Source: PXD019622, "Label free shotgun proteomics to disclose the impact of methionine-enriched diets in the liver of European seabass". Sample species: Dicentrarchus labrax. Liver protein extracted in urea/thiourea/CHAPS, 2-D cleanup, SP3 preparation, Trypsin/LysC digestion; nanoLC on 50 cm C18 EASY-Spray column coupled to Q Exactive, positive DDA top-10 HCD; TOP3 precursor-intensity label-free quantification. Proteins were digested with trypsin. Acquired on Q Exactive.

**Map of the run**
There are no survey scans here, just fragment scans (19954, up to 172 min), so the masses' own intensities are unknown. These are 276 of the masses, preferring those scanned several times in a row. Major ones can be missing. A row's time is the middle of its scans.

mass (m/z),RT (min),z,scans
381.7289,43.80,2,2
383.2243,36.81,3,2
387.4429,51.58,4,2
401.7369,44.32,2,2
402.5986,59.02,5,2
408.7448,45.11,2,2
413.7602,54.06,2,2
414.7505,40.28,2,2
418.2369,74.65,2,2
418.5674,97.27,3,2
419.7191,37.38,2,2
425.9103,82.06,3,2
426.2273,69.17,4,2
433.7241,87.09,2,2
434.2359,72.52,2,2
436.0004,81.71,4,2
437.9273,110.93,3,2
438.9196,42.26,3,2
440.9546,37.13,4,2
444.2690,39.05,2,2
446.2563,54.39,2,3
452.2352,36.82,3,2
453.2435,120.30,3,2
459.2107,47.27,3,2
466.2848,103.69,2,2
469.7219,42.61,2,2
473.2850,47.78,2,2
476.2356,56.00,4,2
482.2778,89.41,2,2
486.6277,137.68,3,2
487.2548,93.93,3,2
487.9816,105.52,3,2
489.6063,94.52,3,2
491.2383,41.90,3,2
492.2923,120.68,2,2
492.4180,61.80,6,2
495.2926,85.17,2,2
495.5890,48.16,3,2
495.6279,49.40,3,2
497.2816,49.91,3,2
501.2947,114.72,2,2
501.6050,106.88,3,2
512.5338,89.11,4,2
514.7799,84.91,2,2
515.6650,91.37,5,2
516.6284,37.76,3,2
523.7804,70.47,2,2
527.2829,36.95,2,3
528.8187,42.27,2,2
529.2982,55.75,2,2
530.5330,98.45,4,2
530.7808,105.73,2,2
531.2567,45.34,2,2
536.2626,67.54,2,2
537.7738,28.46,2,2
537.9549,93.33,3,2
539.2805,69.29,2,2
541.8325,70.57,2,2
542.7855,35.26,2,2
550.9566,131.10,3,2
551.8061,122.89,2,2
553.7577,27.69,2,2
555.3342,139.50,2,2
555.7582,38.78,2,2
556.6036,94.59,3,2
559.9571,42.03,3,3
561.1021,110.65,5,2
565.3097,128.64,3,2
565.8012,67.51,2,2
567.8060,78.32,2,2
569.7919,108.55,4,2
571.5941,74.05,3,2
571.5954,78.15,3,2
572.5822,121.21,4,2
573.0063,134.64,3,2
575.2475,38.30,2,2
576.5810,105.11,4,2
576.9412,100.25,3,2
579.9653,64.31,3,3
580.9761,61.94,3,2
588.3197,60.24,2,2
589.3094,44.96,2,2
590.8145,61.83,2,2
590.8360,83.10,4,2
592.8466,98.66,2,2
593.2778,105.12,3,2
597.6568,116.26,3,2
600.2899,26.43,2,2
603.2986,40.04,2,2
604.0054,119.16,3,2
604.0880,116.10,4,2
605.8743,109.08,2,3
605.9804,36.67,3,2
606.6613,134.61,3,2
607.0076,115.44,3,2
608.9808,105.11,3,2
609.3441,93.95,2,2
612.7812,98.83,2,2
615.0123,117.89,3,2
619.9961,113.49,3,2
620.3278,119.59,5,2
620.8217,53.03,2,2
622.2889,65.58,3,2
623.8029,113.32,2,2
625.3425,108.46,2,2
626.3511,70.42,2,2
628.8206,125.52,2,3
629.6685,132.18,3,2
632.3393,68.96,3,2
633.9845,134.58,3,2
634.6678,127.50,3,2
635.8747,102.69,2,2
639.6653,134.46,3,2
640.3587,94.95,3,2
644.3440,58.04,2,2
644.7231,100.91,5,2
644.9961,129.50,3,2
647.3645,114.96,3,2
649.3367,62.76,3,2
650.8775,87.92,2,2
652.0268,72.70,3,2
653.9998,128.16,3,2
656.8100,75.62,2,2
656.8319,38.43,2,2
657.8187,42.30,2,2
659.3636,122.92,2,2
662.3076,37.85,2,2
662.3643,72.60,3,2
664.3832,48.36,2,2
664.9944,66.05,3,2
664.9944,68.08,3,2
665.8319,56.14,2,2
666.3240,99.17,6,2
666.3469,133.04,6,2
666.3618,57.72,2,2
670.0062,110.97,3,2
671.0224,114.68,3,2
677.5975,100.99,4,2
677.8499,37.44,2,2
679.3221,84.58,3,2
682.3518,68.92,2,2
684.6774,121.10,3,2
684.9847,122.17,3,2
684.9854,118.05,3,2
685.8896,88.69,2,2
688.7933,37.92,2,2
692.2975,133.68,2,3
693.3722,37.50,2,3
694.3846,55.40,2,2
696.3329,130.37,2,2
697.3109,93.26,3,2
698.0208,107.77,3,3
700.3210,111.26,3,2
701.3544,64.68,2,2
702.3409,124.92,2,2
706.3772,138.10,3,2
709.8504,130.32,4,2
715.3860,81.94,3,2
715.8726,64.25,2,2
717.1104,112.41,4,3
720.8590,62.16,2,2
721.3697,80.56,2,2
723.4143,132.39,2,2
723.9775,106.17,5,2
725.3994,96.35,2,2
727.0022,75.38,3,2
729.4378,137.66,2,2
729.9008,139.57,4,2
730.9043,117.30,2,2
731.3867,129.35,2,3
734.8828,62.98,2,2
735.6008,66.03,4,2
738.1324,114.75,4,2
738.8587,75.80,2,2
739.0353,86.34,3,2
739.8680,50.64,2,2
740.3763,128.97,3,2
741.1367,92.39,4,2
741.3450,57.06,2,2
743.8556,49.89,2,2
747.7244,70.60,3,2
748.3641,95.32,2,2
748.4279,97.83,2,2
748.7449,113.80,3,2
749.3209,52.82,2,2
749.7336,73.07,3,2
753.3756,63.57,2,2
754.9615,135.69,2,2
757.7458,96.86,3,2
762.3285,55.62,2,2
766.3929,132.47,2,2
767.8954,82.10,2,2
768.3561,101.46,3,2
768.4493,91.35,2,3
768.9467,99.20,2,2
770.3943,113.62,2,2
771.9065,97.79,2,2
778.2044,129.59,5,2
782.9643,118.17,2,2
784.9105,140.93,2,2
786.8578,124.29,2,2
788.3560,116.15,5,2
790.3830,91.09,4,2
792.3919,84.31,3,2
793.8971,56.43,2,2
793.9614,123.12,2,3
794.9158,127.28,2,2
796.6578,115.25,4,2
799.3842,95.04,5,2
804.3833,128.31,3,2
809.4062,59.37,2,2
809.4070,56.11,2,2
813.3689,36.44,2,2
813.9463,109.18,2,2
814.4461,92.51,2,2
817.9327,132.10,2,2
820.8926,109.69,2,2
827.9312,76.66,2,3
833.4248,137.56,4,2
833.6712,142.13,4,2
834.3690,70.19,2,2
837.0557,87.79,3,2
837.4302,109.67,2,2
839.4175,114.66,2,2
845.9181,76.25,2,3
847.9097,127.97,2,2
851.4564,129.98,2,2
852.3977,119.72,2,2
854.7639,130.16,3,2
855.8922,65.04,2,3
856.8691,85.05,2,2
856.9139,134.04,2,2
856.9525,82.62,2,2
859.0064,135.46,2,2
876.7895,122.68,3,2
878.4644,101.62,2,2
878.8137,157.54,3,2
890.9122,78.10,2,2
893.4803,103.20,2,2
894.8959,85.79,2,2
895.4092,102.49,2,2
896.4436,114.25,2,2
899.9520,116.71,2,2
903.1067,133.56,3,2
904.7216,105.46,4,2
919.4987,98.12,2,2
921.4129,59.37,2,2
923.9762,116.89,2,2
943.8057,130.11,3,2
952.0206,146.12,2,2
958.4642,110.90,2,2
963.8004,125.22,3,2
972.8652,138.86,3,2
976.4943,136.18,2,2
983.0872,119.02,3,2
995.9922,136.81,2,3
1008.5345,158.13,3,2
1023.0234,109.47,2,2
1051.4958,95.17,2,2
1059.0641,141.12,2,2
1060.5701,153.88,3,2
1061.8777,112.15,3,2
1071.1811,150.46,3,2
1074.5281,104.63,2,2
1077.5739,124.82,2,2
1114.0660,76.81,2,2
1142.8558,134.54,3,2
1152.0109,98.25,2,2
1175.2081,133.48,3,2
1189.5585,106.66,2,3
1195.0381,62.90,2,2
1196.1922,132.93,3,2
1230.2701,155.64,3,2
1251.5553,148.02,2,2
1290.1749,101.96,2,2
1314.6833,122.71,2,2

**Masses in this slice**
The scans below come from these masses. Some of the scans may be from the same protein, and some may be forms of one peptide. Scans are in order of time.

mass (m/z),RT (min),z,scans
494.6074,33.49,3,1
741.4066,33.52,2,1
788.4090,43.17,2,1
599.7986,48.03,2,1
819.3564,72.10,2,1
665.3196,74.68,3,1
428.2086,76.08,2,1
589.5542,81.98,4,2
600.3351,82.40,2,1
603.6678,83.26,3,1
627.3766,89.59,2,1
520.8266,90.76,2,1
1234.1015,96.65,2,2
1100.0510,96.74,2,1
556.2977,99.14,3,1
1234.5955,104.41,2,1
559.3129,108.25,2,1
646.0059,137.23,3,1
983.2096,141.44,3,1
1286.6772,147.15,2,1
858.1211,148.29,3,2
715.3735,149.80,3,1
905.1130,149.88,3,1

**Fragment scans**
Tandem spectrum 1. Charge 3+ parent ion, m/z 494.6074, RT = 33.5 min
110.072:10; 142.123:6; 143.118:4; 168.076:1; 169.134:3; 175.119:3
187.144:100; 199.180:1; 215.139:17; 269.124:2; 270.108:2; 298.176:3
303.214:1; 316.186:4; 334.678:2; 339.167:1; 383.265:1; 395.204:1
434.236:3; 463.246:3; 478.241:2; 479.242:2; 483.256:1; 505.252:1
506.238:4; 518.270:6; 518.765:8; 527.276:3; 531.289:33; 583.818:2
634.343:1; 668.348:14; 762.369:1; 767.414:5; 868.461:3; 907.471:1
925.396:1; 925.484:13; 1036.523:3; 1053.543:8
Interpretation: TITIQGTVHPSATR [near certain]
Fragment annotation:
imm(H)	110.072
y1	175.119
a2	187.144
b2	215.139
b3-H2O	298.176
b3	316.186
y6²⁺	334.678
int. GTVH	395.204
y4	434.236
y9²⁺	463.246
y10-H2O²⁺	518.270
y10-NH3²⁺	518.765
y10²⁺	527.276
y5	531.289
y11²⁺	583.818
y12²⁺	634.343
y6	668.348
y7	767.414
y8	868.461
y9-H2O	907.471
y9	925.484
y10-NH3	1036.523
y10	1053.543

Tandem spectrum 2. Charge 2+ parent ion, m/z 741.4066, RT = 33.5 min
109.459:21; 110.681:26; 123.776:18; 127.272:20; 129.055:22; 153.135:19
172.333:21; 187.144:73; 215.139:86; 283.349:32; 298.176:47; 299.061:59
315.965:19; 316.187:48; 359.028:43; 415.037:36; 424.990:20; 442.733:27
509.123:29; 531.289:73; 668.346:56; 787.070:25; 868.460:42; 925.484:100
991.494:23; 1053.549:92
Same neutral mass as scan 1, at another charge and at about the same time. Shared peaks include scan 1's b2, b3, y5, y6, y8, y9 and y10.
Interpretation: TITIQGTVHPSATR [near certain]
Fragment annotation:
a2	187.144
b2	215.139
b3-H2O	298.176
b3	316.187
y5	531.289
y6	668.346
y8	868.460
y9	925.484
y10	1053.549

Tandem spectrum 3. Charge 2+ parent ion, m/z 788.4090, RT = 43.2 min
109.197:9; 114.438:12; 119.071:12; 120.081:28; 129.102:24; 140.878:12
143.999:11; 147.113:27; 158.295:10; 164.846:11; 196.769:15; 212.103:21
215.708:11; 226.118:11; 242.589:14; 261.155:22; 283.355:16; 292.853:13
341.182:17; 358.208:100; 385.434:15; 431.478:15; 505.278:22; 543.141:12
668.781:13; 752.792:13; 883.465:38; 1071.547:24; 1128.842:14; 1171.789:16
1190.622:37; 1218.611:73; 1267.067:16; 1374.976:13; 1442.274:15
Interpretation: RLQQEIDSTFPNK [very likely]
Fragment annotation:
imm(F)	120.081
y1-H2O	129.102
y1	147.113
int. PN	212.103
y2	261.155
y3-NH3	341.182
y3	358.208
y4	505.278
b7	883.465
b9	1071.547
a10	1190.622
b10	1218.611

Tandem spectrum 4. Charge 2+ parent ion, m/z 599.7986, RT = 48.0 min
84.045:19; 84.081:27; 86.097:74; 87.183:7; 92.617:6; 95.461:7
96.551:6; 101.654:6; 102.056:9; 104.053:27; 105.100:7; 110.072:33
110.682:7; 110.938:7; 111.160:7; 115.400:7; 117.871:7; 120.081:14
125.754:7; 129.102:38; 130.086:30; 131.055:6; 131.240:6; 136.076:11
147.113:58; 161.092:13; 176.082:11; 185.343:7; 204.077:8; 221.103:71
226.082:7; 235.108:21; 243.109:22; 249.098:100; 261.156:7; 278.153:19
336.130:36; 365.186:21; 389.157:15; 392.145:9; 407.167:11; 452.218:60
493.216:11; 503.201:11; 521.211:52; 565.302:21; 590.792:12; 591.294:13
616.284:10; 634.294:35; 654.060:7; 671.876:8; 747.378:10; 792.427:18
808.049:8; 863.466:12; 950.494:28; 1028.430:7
Interpretation: (-17.03)-QHSANLISSMK [near certain]
Fragment annotation:
a1	84.045
imm(K-NH3)	84.081
imm(L/I)	86.097
imm(M)	104.053
imm(H)	110.072
y1-H2O	129.102
y1-NH3	130.086
y1	147.113
a2	221.103
b2	249.098
y2	278.153
b3	336.130
y3	365.186
b4-H2O	389.157
b4	407.167
y4	452.218
a5	493.216
b5-H2O	503.201
b5	521.211
y5	565.302
parent-H2O²⁺	590.792
parent-H2O²⁺ M+1	591.294
b6-H2O	616.284
b6	634.294
b7	747.378
y7	792.427
y8	863.466
y9	950.494

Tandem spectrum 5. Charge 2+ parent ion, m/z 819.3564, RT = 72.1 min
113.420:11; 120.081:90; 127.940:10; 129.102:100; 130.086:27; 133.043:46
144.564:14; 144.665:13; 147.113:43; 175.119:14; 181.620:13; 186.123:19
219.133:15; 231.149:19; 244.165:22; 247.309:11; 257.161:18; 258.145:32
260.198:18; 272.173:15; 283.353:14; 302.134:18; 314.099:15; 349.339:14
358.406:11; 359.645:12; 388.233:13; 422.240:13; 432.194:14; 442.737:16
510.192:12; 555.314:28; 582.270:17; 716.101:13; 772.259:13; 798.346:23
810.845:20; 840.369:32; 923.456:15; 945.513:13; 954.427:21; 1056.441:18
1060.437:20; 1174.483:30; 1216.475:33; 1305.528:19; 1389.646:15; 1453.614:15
Interpretation: KGFMNFDSEC(+57.02)FQK [near certain]
Fragment annotation:
imm(F)	120.081
y1-H2O	129.102
y1-NH3	130.086
imm(C(cam))	133.043
y1	147.113
b2	186.123
y2-H2O	257.161
y2-NH3	258.145
y3	422.240
y4	582.270
y6	798.346
parent-NH3²⁺	810.845
b7	840.369
b9	1056.441
y8	1060.437
y9	1174.483
b10	1216.475
y10	1305.528

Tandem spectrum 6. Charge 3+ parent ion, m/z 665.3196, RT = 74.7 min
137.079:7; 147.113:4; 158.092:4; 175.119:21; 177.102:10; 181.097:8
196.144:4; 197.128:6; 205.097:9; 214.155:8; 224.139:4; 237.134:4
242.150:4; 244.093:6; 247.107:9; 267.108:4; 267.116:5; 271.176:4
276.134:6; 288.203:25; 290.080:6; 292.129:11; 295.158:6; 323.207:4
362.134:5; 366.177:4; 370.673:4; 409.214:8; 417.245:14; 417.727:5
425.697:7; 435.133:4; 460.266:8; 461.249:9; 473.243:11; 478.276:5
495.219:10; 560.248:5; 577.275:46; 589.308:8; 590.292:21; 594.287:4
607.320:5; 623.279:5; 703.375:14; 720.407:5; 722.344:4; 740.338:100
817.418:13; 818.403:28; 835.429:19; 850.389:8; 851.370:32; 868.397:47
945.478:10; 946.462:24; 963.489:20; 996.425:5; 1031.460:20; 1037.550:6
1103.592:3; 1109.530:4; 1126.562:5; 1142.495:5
Interpretation: QLVHELDQYQYC(+57.02)ELR [near certain]
Fragment annotation:
y1-NH3	158.092
y1	175.119
a2	214.155
b2-H2O	224.139
int. VH	237.134
b2	242.150
int. DQ	244.093
int. HE	267.108
y2-NH3	271.176
y2	288.203
int. C(+57.02)E	290.080
int. QY	292.129
b5-H2O²⁺	295.158
b3-H2O	323.207
int. VHE	366.177
y5²⁺	370.673
b7-H2O²⁺	409.214
y3	417.245
y6-H2O²⁺	425.697
b4-H2O	460.266
b4-NH3	461.249
b8-H2O²⁺	473.243
b4	478.276
int. HELD	495.219
y4-NH3	560.248
y4	577.275
b5-H2O	589.308
b5-NH3	590.292
b5	607.320
b6-NH3	703.375
b6	720.407
y5	740.338
b7-H2O	817.418
b7-NH3	818.403
b7	835.429
y6-H2O	850.389
y6-NH3	851.370
y6	868.397
b8-H2O	945.478
b8-NH3	946.462
b8	963.489
y7	1031.460
b9-NH3	1109.530
b9	1126.562
y8-NH3	1142.495

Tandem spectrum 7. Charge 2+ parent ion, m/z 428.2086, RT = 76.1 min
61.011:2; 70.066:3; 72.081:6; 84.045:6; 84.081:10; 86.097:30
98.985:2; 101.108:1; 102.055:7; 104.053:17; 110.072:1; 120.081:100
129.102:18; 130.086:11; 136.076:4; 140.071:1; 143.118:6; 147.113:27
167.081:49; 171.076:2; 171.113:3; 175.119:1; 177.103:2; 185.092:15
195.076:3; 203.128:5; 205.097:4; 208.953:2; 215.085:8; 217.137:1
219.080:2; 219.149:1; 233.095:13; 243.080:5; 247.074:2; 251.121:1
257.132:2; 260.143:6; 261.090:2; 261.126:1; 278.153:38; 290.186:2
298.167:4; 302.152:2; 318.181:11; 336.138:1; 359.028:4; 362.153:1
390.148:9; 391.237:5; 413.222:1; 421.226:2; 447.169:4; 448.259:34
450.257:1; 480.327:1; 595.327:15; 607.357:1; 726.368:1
Interpretation: EMFGIMK [near certain]
Fragment annotation:
imm(E-H2O)	84.045
imm(K-NH3)	84.081
imm(L/I)	86.097
imm(K)	101.108
a1	102.055
imm(M)	104.053
imm(F)	120.081
y1-H2O	129.102
y1-NH3	130.086
int. GI-CO	143.118
y1	147.113
int. GI	171.113
int. FG-CO	177.103
int. FG	205.097
a2	233.095
b2-H2O	243.080
y2-H2O	260.143
b2	261.090
y2-NH3	261.126
y2	278.153
y5²⁺	298.167
int. GIM	302.152
int. FGI	318.181
int. MFG	336.138
b3-H2O	390.148
y3	391.237
b4-H2O	447.169
y4	448.259
y5	595.327
y6	726.368

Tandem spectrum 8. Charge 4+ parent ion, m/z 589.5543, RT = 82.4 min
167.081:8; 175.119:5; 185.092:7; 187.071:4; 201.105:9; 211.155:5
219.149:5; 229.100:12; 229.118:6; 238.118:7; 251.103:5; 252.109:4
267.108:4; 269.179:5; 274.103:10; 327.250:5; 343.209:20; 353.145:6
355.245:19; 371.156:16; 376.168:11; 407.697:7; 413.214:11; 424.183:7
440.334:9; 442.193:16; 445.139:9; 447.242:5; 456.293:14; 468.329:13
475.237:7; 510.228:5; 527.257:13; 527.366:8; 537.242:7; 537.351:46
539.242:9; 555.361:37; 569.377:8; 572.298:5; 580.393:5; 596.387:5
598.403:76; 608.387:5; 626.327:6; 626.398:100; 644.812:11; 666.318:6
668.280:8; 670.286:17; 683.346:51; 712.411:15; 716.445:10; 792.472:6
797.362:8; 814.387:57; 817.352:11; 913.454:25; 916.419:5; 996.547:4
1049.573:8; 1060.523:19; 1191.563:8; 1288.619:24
Interpretation: RVVISAPSADAPMFVMGVNHEK [near certain]
Fragment annotation:
int. PS-H2O	167.081
int. PS	185.092
int. AD	187.071
int. PM-CO	201.105
int. PM	229.100
int. NH	252.109
int. HE	267.108
b5-H2O²⁺	269.179
int. SAD	274.103
a3	327.250
b3	355.245
int. PSAD	371.156
int. PMF	376.168
y7²⁺	407.697
y3	413.214
a4	440.334
int. PSADA	442.193
b4	468.329
int. PMFV	475.237
y4-NH3	510.228
y4	527.257
a5	527.366
b5-H2O	537.351
int. PSADAP	539.242
b5	555.361
a6	598.403
b6-H2O	608.387
y5	626.327
b6	626.398
y11²⁺	644.812
y6-NH3	666.318
y6	683.346
b8-H2O	792.472
y7-NH3	797.362
y7	814.387
y8	913.454
b10	996.547
b11-H2O	1049.573
y9	1060.523
y10	1191.563
y11	1288.619

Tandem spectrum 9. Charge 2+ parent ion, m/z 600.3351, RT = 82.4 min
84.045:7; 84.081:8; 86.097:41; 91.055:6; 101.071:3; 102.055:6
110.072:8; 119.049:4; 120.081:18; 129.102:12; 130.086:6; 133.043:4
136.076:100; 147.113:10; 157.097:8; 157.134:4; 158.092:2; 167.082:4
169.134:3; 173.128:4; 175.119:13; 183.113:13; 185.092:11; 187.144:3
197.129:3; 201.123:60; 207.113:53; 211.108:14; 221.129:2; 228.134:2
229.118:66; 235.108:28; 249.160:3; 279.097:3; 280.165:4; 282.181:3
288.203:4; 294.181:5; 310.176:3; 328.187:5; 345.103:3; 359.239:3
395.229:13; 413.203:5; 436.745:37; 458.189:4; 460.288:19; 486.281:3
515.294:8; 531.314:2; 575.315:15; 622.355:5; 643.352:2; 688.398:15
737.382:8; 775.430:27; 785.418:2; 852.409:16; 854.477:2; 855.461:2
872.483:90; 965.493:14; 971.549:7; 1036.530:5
Interpretation: EVVPSLDTALR [near certain]
Fragment annotation:
imm(E-H2O)	84.045
imm(L/I)	86.097
a1	102.055
int. PS-CO	157.097
y1-NH3	158.092
int. PS-H2O	167.082
int. VP-CO	169.134
y1	175.119
int. PS	185.092
int. VP	197.129
a2	201.123
b2-H2O	211.108
b2	229.118
y2	288.203
b3-H2O	310.176
b3	328.187
y3	359.239
int. PSLD	413.203
y8²⁺	436.745
y4	460.288
y9²⁺	486.281
y5	575.315
y6	688.398
y7	775.430
y8-H2O	854.477
y8-NH3	855.461
y8	872.483
y9	971.549

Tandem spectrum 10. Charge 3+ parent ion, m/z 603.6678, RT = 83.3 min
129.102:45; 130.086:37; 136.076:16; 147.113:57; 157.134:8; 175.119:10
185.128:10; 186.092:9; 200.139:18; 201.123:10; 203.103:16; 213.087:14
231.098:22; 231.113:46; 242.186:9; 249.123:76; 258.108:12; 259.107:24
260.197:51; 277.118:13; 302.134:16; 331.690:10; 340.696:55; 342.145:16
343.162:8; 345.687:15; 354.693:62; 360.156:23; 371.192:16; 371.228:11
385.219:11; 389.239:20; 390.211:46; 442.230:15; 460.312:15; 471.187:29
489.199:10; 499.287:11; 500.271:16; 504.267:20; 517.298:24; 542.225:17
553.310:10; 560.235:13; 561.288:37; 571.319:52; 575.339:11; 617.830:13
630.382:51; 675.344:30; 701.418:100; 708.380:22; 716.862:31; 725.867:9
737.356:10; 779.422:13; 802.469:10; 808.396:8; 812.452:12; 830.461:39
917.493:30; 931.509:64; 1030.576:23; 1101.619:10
Interpretation: LRDVSHALDNIDTVLK [near certain]
Fragment annotation:
y1-H2O	129.102
y1-NH3	130.086
y1	147.113
y2-H2O	242.186
y2	260.197
int. DVS	302.134
int. LDN	343.162
b6-H2O²⁺	345.687
b6²⁺	354.693
b3	385.219
b7²⁺	390.211
y4	460.312
b9²⁺	504.267
b5-H2O	553.310
b10²⁺	561.288
b5	571.319
y5	575.339
b11²⁺	617.830
b12²⁺	675.344
b6	708.380
b13-H2O²⁺	716.862
b13²⁺	725.867
b7	779.422
y7	802.469
y8	917.493
y9	1030.576
y10	1101.619

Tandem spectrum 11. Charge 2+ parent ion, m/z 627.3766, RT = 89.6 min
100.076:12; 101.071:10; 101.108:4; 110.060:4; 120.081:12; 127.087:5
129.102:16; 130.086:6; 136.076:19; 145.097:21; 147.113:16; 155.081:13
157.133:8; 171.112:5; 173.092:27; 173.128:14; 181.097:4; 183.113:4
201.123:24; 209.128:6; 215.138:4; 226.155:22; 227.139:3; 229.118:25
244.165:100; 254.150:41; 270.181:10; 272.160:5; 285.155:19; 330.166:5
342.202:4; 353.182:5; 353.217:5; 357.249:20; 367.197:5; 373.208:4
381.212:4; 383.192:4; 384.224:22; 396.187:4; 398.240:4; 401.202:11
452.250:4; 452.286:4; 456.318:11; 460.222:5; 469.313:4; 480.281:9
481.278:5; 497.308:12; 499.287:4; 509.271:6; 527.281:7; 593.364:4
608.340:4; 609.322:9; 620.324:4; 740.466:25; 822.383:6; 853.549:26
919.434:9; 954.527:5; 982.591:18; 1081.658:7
Interpretation: ATVELNGIVIPK [near certain]
Fragment annotation:
imm(K)	101.108
y1-H2O	129.102
y1-NH3	130.086
a2	145.097
y1	147.113
b2-H2O	155.081
int. GI	171.112
b2	173.092
int. TV-CO	173.128
int. TV-H2O	183.113
int. TV	201.123
y2-H2O	226.155
y2-NH3	227.139
int. VE	229.118
y2	244.165
b3-H2O	254.150
int. GIV	270.181
b3	272.160
int. LNG	285.155
int. TVE	330.166
int. VEL	342.202
y3	357.249
a4	373.208
b4-H2O	383.192
int. NGIV	384.224
int. LNGI	398.240
b4	401.202
y4	456.318
y7	740.466
y8	853.549
y9	982.591
y10	1081.658

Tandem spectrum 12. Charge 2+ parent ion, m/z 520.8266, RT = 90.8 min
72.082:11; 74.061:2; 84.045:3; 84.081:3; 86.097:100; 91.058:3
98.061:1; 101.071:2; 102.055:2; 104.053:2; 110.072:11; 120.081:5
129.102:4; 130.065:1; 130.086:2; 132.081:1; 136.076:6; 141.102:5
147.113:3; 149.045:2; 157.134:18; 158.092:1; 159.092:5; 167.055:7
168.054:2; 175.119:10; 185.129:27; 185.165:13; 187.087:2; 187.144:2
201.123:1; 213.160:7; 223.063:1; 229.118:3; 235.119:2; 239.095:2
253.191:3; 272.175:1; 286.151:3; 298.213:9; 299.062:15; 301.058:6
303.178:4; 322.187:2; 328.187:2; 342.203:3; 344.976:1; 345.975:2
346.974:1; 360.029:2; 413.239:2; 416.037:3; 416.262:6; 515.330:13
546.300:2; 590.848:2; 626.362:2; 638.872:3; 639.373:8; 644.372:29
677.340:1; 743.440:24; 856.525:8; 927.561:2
Interpretation: LAIVEVLQR [near certain]
Fragment annotation:
imm(V)	72.082
imm(E-H2O)	84.045
imm(L/I)	86.097
imm(Q)	101.071
imm(E)	102.055
a2	157.134
y1-NH3	158.092
y1	175.119
b2	185.129
int. IV-CO	185.165
int. VE-CO	201.123
int. IV	213.160
int. VE	229.118
y2-NH3	286.151
b3	298.213
y2	303.178
int. VEV	328.187
int. IVE	342.203
int. AIVE	413.239
y3	416.262
y4	515.330
y5-H2O	626.362
y5	644.372
y6	743.440
y7	856.525
y8	927.561

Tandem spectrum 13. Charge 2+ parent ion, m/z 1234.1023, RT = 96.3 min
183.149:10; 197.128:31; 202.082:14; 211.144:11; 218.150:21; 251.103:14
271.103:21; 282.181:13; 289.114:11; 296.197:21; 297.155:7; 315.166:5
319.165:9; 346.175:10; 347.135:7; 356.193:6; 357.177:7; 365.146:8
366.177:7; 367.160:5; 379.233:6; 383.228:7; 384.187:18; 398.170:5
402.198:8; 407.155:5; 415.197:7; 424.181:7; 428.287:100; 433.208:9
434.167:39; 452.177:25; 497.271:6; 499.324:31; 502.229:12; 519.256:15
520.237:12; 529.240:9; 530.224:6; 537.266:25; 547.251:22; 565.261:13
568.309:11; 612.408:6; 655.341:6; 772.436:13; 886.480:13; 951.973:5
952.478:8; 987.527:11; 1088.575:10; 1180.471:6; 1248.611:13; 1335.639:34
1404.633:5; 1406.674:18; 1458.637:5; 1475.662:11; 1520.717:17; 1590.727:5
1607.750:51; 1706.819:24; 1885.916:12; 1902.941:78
Interpretation: YSNSLPVVSNASC(+57.02)TTNC(+57.02)LAPLAK [near certain]
Fragment annotation:
int. LP-CO	183.149
int. PV	197.128
int. SN	202.082
int. LP	211.144
y2	218.150
b2	251.103
int. SNS-H2O	271.103
int. LAP	282.181
int. SNS	289.114
int. PVV	296.197
int. NSL-H2O	297.155
int. NSL	315.166
b3-H2O	347.135
b3	365.146
int. PVVS	383.228
int. SNSL	402.198
a4	424.181
y4	428.287
b4-H2O	434.167
b4	452.177
int. PVVSN	497.271
y5	499.324
a5	537.266
b5-H2O	547.251
b5	565.261
int. PVVSNA	568.309
y6	612.408
y7	772.436
y8	886.480
y18²⁺	951.973
y18²⁺ M+1	952.478
y9	987.527
y10	1088.575
y11	1248.611
y12	1335.639
y13	1406.674
y14	1520.717
y15-NH3	1590.727
y15	1607.750
y16	1706.819
y18-NH3	1885.916
y18	1902.941

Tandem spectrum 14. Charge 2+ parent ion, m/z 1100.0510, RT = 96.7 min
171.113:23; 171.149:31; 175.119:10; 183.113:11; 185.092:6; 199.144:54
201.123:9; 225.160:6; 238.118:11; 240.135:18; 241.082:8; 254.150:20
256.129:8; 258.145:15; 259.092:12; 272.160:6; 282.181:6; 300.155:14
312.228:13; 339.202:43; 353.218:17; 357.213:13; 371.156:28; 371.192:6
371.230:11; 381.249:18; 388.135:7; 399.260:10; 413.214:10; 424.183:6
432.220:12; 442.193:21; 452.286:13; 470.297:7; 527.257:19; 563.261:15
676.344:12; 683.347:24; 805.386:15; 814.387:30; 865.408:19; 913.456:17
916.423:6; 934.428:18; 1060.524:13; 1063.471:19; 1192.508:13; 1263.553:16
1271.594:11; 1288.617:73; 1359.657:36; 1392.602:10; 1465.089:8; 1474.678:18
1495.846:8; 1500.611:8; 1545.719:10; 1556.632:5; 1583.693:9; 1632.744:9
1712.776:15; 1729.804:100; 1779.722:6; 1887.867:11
Relative to scan 8, the neutral mass is about 156.10 Da lighter. Shared peaks include that scan's y3, y4, y6, y7, y8, y9 and y11. Shifted by that mass: scan 8's b3 to 199.144 (b2 here), b4 to 312.228 (b3 here), b5 to 399.260 (b4 here), b6 to 470.297 (b5 here).
Interpretation: VVISAPSADAPMFVMGVNHEK [near certain]
Fragment annotation:
a2	171.149
int. IS-H2O	183.113
int. PS	185.092
b2	199.144
int. IS	201.123
int. SAP-H2O	238.118
int. ISA-H2O	254.150
int. SAP	256.129
y2-H2O	258.145
int. ISA	272.160
b3	312.228
int. PSAD	371.156
int. VISA	371.230
b4-H2O	381.249
b4	399.260
y3	413.214
int. PSADA	442.193
b5-H2O	452.286
b5	470.297
y4	527.257
y6	683.347
y7	814.387
y16²⁺	865.408
y8	913.456
y9	1060.524
y11-NH3	1271.594
y11	1288.617
y12	1359.657
y13	1474.678
y14	1545.719
y15	1632.744
y16-NH3	1712.776
y16	1729.804
y18	1887.867

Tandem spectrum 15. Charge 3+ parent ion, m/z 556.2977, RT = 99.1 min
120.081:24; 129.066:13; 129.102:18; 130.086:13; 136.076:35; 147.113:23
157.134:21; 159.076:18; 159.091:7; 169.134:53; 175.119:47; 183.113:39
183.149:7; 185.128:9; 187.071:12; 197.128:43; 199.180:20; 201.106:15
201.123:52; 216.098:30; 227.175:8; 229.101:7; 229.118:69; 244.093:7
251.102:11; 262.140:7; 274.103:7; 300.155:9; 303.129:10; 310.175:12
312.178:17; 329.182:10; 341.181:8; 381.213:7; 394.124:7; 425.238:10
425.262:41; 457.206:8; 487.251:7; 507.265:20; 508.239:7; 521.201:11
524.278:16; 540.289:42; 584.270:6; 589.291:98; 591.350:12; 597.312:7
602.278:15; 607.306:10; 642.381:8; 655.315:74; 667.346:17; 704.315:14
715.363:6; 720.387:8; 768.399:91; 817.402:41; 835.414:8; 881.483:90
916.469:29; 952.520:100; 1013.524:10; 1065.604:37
Interpretation: LDASSQLALIDDLHR [near certain]
Fragment annotation:
int. LA-CO	157.134
int. AS	159.076
y1	175.119
int. LA	185.128
int. DA	187.071
int. LI-CO	199.180
a2	201.123
int. SQ	216.098
int. LI	227.175
b2	229.118
int. DAS	274.103
b3	300.155
int. SSQ	303.129
y2	312.178
int. SQL	329.182
y3	425.262
y4	540.289
b6-H2O	584.270
b6	602.278
y5	655.315
b7	715.363
y6	768.399
y7	881.483
y8	952.520
y9	1065.604

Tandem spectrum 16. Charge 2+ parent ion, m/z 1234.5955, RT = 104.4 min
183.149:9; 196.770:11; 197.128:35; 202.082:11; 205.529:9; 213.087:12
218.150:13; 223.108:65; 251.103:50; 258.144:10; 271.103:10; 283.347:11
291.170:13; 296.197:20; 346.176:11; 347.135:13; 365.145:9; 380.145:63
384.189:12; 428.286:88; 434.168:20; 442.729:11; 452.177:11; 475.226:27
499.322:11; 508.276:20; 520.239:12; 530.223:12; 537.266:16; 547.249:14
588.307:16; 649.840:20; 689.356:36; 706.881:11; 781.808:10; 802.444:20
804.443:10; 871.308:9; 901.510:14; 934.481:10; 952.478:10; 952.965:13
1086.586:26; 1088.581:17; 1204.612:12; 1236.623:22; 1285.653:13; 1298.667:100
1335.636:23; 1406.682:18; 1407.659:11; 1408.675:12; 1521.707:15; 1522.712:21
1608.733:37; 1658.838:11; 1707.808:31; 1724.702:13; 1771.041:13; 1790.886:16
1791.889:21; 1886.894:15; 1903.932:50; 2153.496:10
Compared with scan 13, this peptide measures about 0.99 Da heavier. Recurring here: scan 13's b3, b4, y2, y4, y5, y10, y12 and y13. Moved by the same mass, divided by the ion's charge: scan 13's y14 to 1521.707, y15 to 1608.733, y16 to 1707.808, y18 to 1903.932, y18²⁺ to 952.478.
Interpretation: YSNSLPVVSN(+0.98)ASC(+57.02)TTNC(+57.02)LAPLAK [near certain]
Fragment annotation:
y2	218.150
a2	223.108
b2	251.103
int. PVV	296.197
b3-H2O	347.135
b3	365.145
y4	428.286
b4-H2O	434.168
b4	452.177
y5	499.322
b5-H2O	547.249
y18²⁺	952.478
y10	1088.581
y12	1335.636
y13	1406.682
y14	1521.707
y14 M+1	1522.712
y15	1608.733
y16	1707.808
y18-NH3	1886.894
y18	1903.932

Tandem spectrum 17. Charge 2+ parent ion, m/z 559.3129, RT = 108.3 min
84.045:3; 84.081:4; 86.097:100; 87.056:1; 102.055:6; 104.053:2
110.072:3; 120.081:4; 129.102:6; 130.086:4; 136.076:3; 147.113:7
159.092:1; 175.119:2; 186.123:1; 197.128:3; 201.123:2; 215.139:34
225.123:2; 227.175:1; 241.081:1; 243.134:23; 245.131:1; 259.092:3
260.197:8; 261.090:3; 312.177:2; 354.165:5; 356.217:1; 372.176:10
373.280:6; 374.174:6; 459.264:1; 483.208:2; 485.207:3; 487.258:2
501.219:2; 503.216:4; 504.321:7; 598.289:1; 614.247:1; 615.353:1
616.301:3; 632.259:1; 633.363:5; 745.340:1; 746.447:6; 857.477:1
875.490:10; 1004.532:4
Interpretation: IEELEMLLK [near certain]
Fragment annotation:
imm(E-H2O)	84.045
imm(K-NH3)	84.081
imm(L/I)	86.097
imm(E)	102.055
imm(M)	104.053
y1-H2O	129.102
y1-NH3	130.086
y1	147.113
a2	215.139
b2-H2O	225.123
int. LL	227.175
int. EE-H2O	241.081
b2	243.134
int. ML	245.131
int. EE	259.092
y2	260.197
int. EM	261.090
b3-H2O	354.165
b3	372.176
y3	373.280
int. LEM	374.174
int. LEML	487.258
int. EELE	501.219
int. ELEM	503.216
y4	504.321
y5-H2O	615.353
y5	633.363
b6	745.340
y6	746.447
y7-H2O	857.477
y7	875.490
y8	1004.532

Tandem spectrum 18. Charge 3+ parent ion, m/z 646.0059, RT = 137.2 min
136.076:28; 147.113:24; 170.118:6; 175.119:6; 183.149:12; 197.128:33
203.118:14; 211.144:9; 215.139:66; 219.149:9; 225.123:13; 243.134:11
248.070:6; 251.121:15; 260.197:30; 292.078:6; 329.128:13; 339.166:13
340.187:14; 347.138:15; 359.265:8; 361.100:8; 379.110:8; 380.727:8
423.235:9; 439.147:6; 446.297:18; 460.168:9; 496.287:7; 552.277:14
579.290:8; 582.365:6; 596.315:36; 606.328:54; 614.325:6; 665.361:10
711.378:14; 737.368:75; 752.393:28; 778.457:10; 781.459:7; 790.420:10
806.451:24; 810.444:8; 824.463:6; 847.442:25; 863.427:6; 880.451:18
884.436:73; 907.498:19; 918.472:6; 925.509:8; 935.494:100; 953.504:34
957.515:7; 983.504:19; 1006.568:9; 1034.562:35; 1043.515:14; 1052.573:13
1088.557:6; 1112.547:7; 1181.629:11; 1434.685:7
Interpretation: ELNTRPLEVFMC(+57.02)SVLK [near certain]
Fragment annotation:
y1	147.113
int. PL-CO	183.149
int. PL	211.144
a2	215.139
b2-H2O	225.123
b2	243.134
int. C(+57.02)S	248.070
y2	260.197
int. MC(+57.02)	292.078
int. C(+57.02)SV-H2O	329.128
b3-H2O	339.166
int. PLE	340.187
int. C(+57.02)SV	347.138
y3	359.265
int. MC(+57.02)S-H2O	361.100
int. MC(+57.02)S	379.110
int. FMC(+57.02)	439.147
y4	446.297
int. RPLE	496.287
b5-H2O	596.315
y5	606.328
b5	614.325
b6	711.378
y6	737.368
y13²⁺	790.420
b7-H2O	806.451
b7	824.463
y14²⁺	847.442
y7	884.436
a8	925.509
b8-H2O	935.494
b8	953.504
y8	983.504
b9-H2O	1034.562
b9	1052.573
y9	1112.547
b10-H2O	1181.629

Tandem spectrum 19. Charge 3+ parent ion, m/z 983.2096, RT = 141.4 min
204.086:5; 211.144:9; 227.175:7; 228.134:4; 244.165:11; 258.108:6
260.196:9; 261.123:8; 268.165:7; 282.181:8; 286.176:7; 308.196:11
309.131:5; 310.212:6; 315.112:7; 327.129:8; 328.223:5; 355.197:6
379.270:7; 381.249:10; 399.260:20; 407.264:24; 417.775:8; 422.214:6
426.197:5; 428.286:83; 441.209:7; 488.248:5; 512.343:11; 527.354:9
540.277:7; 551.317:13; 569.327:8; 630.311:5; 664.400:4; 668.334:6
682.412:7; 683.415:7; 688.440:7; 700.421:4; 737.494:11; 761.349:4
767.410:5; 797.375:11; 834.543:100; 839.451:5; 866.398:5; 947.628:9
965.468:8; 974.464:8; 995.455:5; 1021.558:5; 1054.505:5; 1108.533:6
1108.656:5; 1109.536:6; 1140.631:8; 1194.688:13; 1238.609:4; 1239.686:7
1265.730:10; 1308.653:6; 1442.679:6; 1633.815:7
Interpretation: LITALSTPSQQVQESVASC(+57.02)LPPLVPAIK [near certain]
Fragment annotation:
int. LP	211.144
b2	227.175
int. QV	228.134
int. QE	258.108
y2	260.196
int. VPA	268.165
int. PAI	282.181
int. ITA	286.176
int. LPP	308.196
b3-H2O	310.212
b3	328.223
b4-H2O	381.249
b4	399.260
int. PPLV	407.264
y8²⁺	417.775
y4	428.286
int. PSQQ	441.209
b5	512.343
y5	527.354
int. PSQQV	540.277
int. PSQQVQ	668.334
b7-H2O	682.412
b7	700.421
y7	737.494
y8	834.543
y9	947.628
b11	1140.631
y11	1194.688
b12	1239.686
y12	1265.730

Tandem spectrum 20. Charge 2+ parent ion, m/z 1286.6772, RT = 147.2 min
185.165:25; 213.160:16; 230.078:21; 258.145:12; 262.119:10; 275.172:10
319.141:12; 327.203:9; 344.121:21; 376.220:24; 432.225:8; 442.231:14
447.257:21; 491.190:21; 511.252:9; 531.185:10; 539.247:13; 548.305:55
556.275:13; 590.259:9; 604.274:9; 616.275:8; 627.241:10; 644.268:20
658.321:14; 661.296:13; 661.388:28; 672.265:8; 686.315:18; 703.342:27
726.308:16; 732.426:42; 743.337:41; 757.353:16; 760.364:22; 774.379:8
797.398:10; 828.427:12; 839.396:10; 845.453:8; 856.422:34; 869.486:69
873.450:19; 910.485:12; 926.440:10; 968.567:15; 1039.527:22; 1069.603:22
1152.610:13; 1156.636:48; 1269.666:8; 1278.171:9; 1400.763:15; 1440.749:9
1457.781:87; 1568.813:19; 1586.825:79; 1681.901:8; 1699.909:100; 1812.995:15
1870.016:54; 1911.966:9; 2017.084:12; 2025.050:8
Interpretation: VINDNFGIIEGLMSTVHAITATQK [near certain]
Fragment annotation:
a2	185.165
b2	213.160
int. ND	230.078
y2-NH3	258.145
int. NF	262.119
y2	275.172
int. NFG	319.141
b3	327.203
int. NDN	344.121
y3	376.220
int. NFGI	432.225
b4	442.231
y4	447.257
int. NDNF	491.190
b5-NH3	539.247
y5	548.305
b5	556.275
y6	661.388
b6-NH3	686.315
b6	703.342
y7	732.426
b7-NH3	743.337
b7	760.364
a8	845.453
b8-NH3	856.422
y8	869.486
b8	873.450
y10	1069.603
y11	1156.636
y12-H2O	1269.666
parent-NH3²⁺	1278.171
y13	1400.763
y14-NH3	1440.749
y14	1457.781
y15-H2O	1568.813
y15	1586.825
y16-H2O	1681.901
y16	1699.909
y17	1812.995
y18	1870.016
b18	1911.966
y19	2017.084
b19	2025.050

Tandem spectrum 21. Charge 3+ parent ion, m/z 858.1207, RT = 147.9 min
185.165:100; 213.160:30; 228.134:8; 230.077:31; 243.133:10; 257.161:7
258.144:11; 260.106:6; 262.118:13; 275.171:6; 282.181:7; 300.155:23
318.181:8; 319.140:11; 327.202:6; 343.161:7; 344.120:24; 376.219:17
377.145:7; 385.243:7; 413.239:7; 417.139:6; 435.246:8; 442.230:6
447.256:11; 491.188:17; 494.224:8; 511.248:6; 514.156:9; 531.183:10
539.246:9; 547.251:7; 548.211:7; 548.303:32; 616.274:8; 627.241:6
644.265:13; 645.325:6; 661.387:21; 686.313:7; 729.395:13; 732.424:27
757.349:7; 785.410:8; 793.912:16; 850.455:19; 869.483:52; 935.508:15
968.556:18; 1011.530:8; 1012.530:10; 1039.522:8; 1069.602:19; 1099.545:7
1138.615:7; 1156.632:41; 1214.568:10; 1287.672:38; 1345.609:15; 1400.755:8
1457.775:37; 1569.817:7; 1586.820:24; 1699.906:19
Same neutral mass as scan 20, at another charge. The peaks in common include that scan's y7, y8, y10, y11, y13, y14, y15 and y16.
Interpretation: VINDNFGIIEGLMSTVHAITATQK [near certain]
Fragment annotation:
a2	185.165
b2	213.160
int. IN	228.134
int. ND	230.077
int. IE	243.133
y2-H2O	257.161
y2-NH3	258.144
int. NF	262.118
y2	275.171
int. IEG	300.155
int. FGI	318.181
int. NFG	319.140
b3	327.202
int. IND	343.161
int. NDN	344.120
y3	376.219
int. DNF	377.145
int. GIIE	413.239
y8²⁺	435.246
b4	442.230
y4	447.256
int. NDNF	491.188
b5-NH3	539.246
y5	548.303
y6	661.387
b6-NH3	686.313
y14²⁺	729.395
y7	732.424
y15²⁺	793.912
y16²⁺	850.455
y8	869.483
y18²⁺	935.508
y9	968.556
y10	1069.602
y11-H2O	1138.615
y11	1156.632
y12	1287.672
y13	1400.755
y14	1457.775
y15	1586.820
y16	1699.906

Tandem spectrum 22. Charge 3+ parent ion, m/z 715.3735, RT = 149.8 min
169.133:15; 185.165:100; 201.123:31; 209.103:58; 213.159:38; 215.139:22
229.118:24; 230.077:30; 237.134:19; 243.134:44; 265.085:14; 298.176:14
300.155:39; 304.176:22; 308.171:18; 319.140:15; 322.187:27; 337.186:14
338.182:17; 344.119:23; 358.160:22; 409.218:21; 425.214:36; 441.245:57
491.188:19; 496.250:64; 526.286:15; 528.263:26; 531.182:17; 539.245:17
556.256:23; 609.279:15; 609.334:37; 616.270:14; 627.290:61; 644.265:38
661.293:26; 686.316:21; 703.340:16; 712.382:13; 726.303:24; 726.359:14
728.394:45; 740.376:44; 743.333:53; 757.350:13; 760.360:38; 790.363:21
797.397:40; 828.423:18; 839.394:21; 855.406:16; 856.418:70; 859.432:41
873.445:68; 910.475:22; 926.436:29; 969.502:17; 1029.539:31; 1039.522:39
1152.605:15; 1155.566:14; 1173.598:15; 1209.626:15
Against scan 20, the neutral mass is about 428.24 Da lighter. The peaks in common include that scan's b2, b6, b7 and b8. Moved by the same mass: that scan's y8 to 441.245 (y4 here), y11 to 728.394 (y7 here), y14 to 1029.539 (y10 here).
Interpretation: VINDNFGIIEGLMSTVHAIT [very likely]
Fragment annotation:
a2	185.165
b2	213.159
y2-H2O	215.139
int. IEG	300.155
int. VHA	308.171
int. NFG	319.140
int. HAI	322.187
int. TVH	338.182
int. NDN	344.119
int. TVHA	409.218
int. STVH	425.214
y4	441.245
int. NDNF	491.188
b5-NH3	539.245
b6-NH3	686.316
b6	703.340
y14-H2O²⁺	712.382
y7	728.394
b7-NH3	743.333
b7	760.360
b8-NH3	856.418
y8	859.432
b8	873.445
b9-NH3	969.502
y10	1029.539
b11-NH3	1155.566

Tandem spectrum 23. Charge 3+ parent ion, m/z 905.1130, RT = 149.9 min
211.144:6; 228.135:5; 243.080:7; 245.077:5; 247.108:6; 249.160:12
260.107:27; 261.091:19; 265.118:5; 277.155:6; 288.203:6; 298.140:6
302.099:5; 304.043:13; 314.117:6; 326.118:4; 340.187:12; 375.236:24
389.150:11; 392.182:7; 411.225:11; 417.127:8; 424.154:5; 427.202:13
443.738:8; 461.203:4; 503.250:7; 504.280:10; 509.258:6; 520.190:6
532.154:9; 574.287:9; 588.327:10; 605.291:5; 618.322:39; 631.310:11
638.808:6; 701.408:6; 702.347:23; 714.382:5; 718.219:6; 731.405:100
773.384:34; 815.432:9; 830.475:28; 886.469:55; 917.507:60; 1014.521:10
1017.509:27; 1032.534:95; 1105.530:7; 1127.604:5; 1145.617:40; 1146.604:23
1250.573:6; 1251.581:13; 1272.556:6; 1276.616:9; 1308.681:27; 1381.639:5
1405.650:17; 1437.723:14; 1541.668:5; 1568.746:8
Interpretation: APIEYQALMQMEYLDSVINESLR [near certain]
Fragment annotation:
int. PI	211.144
int. IN	228.135
int. ME-H2O	243.080
int. YL-CO	249.160
int. MQ	260.107
int. ME	261.091
int. YL	277.155
y2	288.203
int. PIE	340.187
y3	375.236
int. QME	389.150
int. YLD	392.182
b4	411.225
int. MEY	424.154
int. PIEY	503.250
y4	504.280
int. MQME	520.190
b5	574.287
y5	618.322
int. PIEYQ	631.310
b6	702.347
y6-NH3	714.382
y6	731.405
b7	773.384
y7	830.475
b8	886.469
y8	917.507
y9-H2O	1014.521
b9	1017.509
y9	1032.534
y10-H2O	1127.604
y10	1145.617
b11	1276.616
y11	1308.681
b12	1405.650
y12	1437.723

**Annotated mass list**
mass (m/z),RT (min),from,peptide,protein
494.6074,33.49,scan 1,TITIQGTVHPSATR,Galectin (A0A8C4DDN3)
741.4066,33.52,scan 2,TITIQGTVHPSATR,Galectin (A0A8C4DDN3)
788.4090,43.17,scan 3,RLQQEIDSTFPNK,Cytochrome P450 3A (A0EPJ8)
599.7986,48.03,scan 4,(-17.03)-QHSANLISSMK,Cytochrome P450 3A (A0EPJ8)
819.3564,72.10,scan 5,KGFMNFDSEC(+57.02)FQK,Cytochrome P450 3A (A0EPJ8)
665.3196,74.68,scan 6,QLVHELDQYQYC(+57.02)ELR,psme1
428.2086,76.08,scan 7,EMFGIMK,Cytochrome P450 3A (A0EPJ8)
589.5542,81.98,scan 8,RVVISAPSADAPMFVMGVNHEK,Glyceraldehyde-3-phosphate dehydrogenase (A0A8C4DCF7)
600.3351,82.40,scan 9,EVVPSLDTALR,Prominin 1 b (A0A8C4I9I1)
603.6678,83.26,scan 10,LRDVSHALDNIDTVLK,Prominin 1 b (A0A8C4I9I1)
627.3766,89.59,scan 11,ATVELNGIVIPK,Cytochrome P450 3A (A0EPJ8)
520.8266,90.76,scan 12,LAIVEVLQR,Cytochrome P450 3A (A0EPJ8)
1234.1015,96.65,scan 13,YSNSLPVVSNASC(+57.02)TTNC(+57.02)LAPLAK,Glyceraldehyde-3-phosphate dehydrogenase (A0A8C4DCF7)
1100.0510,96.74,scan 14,VVISAPSADAPMFVMGVNHEK,Glyceraldehyde-3-phosphate dehydrogenase (A0A8C4DCF7)
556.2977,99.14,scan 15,LDASSQLALIDDLHR,gcn1
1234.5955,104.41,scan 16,YSNSLPVVSN(+0.98)ASC(+57.02)TTNC(+57.02)LAPLAK,Glyceraldehyde-3-phosphate dehydrogenase (A0A8C4DCF7)
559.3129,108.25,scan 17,IEELEMLLK,psme1
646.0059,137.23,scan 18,ELNTRPLEVFMC(+57.02)SVLK,sar1b
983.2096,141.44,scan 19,LITALSTPSQQVQESVASC(+57.02)LPPLVPAIK,gcn1
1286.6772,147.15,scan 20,VINDNFGIIEGLMSTVHAITATQK,Glyceraldehyde-3-phosphate dehydrogenase (A0A8C4DCF7)
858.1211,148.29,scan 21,VINDNFGIIEGLMSTVHAITATQK,Glyceraldehyde-3-phosphate dehydrogenase (A0A8C4DCF7)
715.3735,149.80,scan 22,VINDNFGIIEGLMSTVHAIT,Glyceraldehyde-3-phosphate dehydrogenase (A0A8C4DCF7)
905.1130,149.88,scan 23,APIEYQALMQMEYLDSVINESLR,Cytochrome P450 3A (A0EPJ8)

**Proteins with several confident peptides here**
- Scans 3, 4, 5, 7, 11, 12 and 23: 7 peptides of Cytochrome P450 3A (A0EPJ8). These scans cover residues 55-67, 144-161, 333-368, 382-393 and 457-465 of its 504 residues.
- Scans 6 and 17: 2 peptides of Proteasome activator complex subunit 1 (psme1, A0A8C4DS45). These scans cover residues 37-45 and 202-216 of its 252 residues.
- Scans 8, 13, 14, 16, 20, 21 and 22: 5 peptides of Glyceraldehyde-3-phosphate dehydrogenase (A0A8C4DCF7). These scans cover residues 147-215 of its 364 residues.
- Scans 9 and 10: 2 peptides of Prominin 1 b (A0A8C4I9I1). These scans cover residues 267-277 and 354-369 of its 870 residues.
- Scans 15 and 19: 2 peptides of GCN1 activator of EIF2AK4 (gcn1, A0A8C4H883). These scans cover residues 1342-1369 and 2221-2235 of its 2671 residues.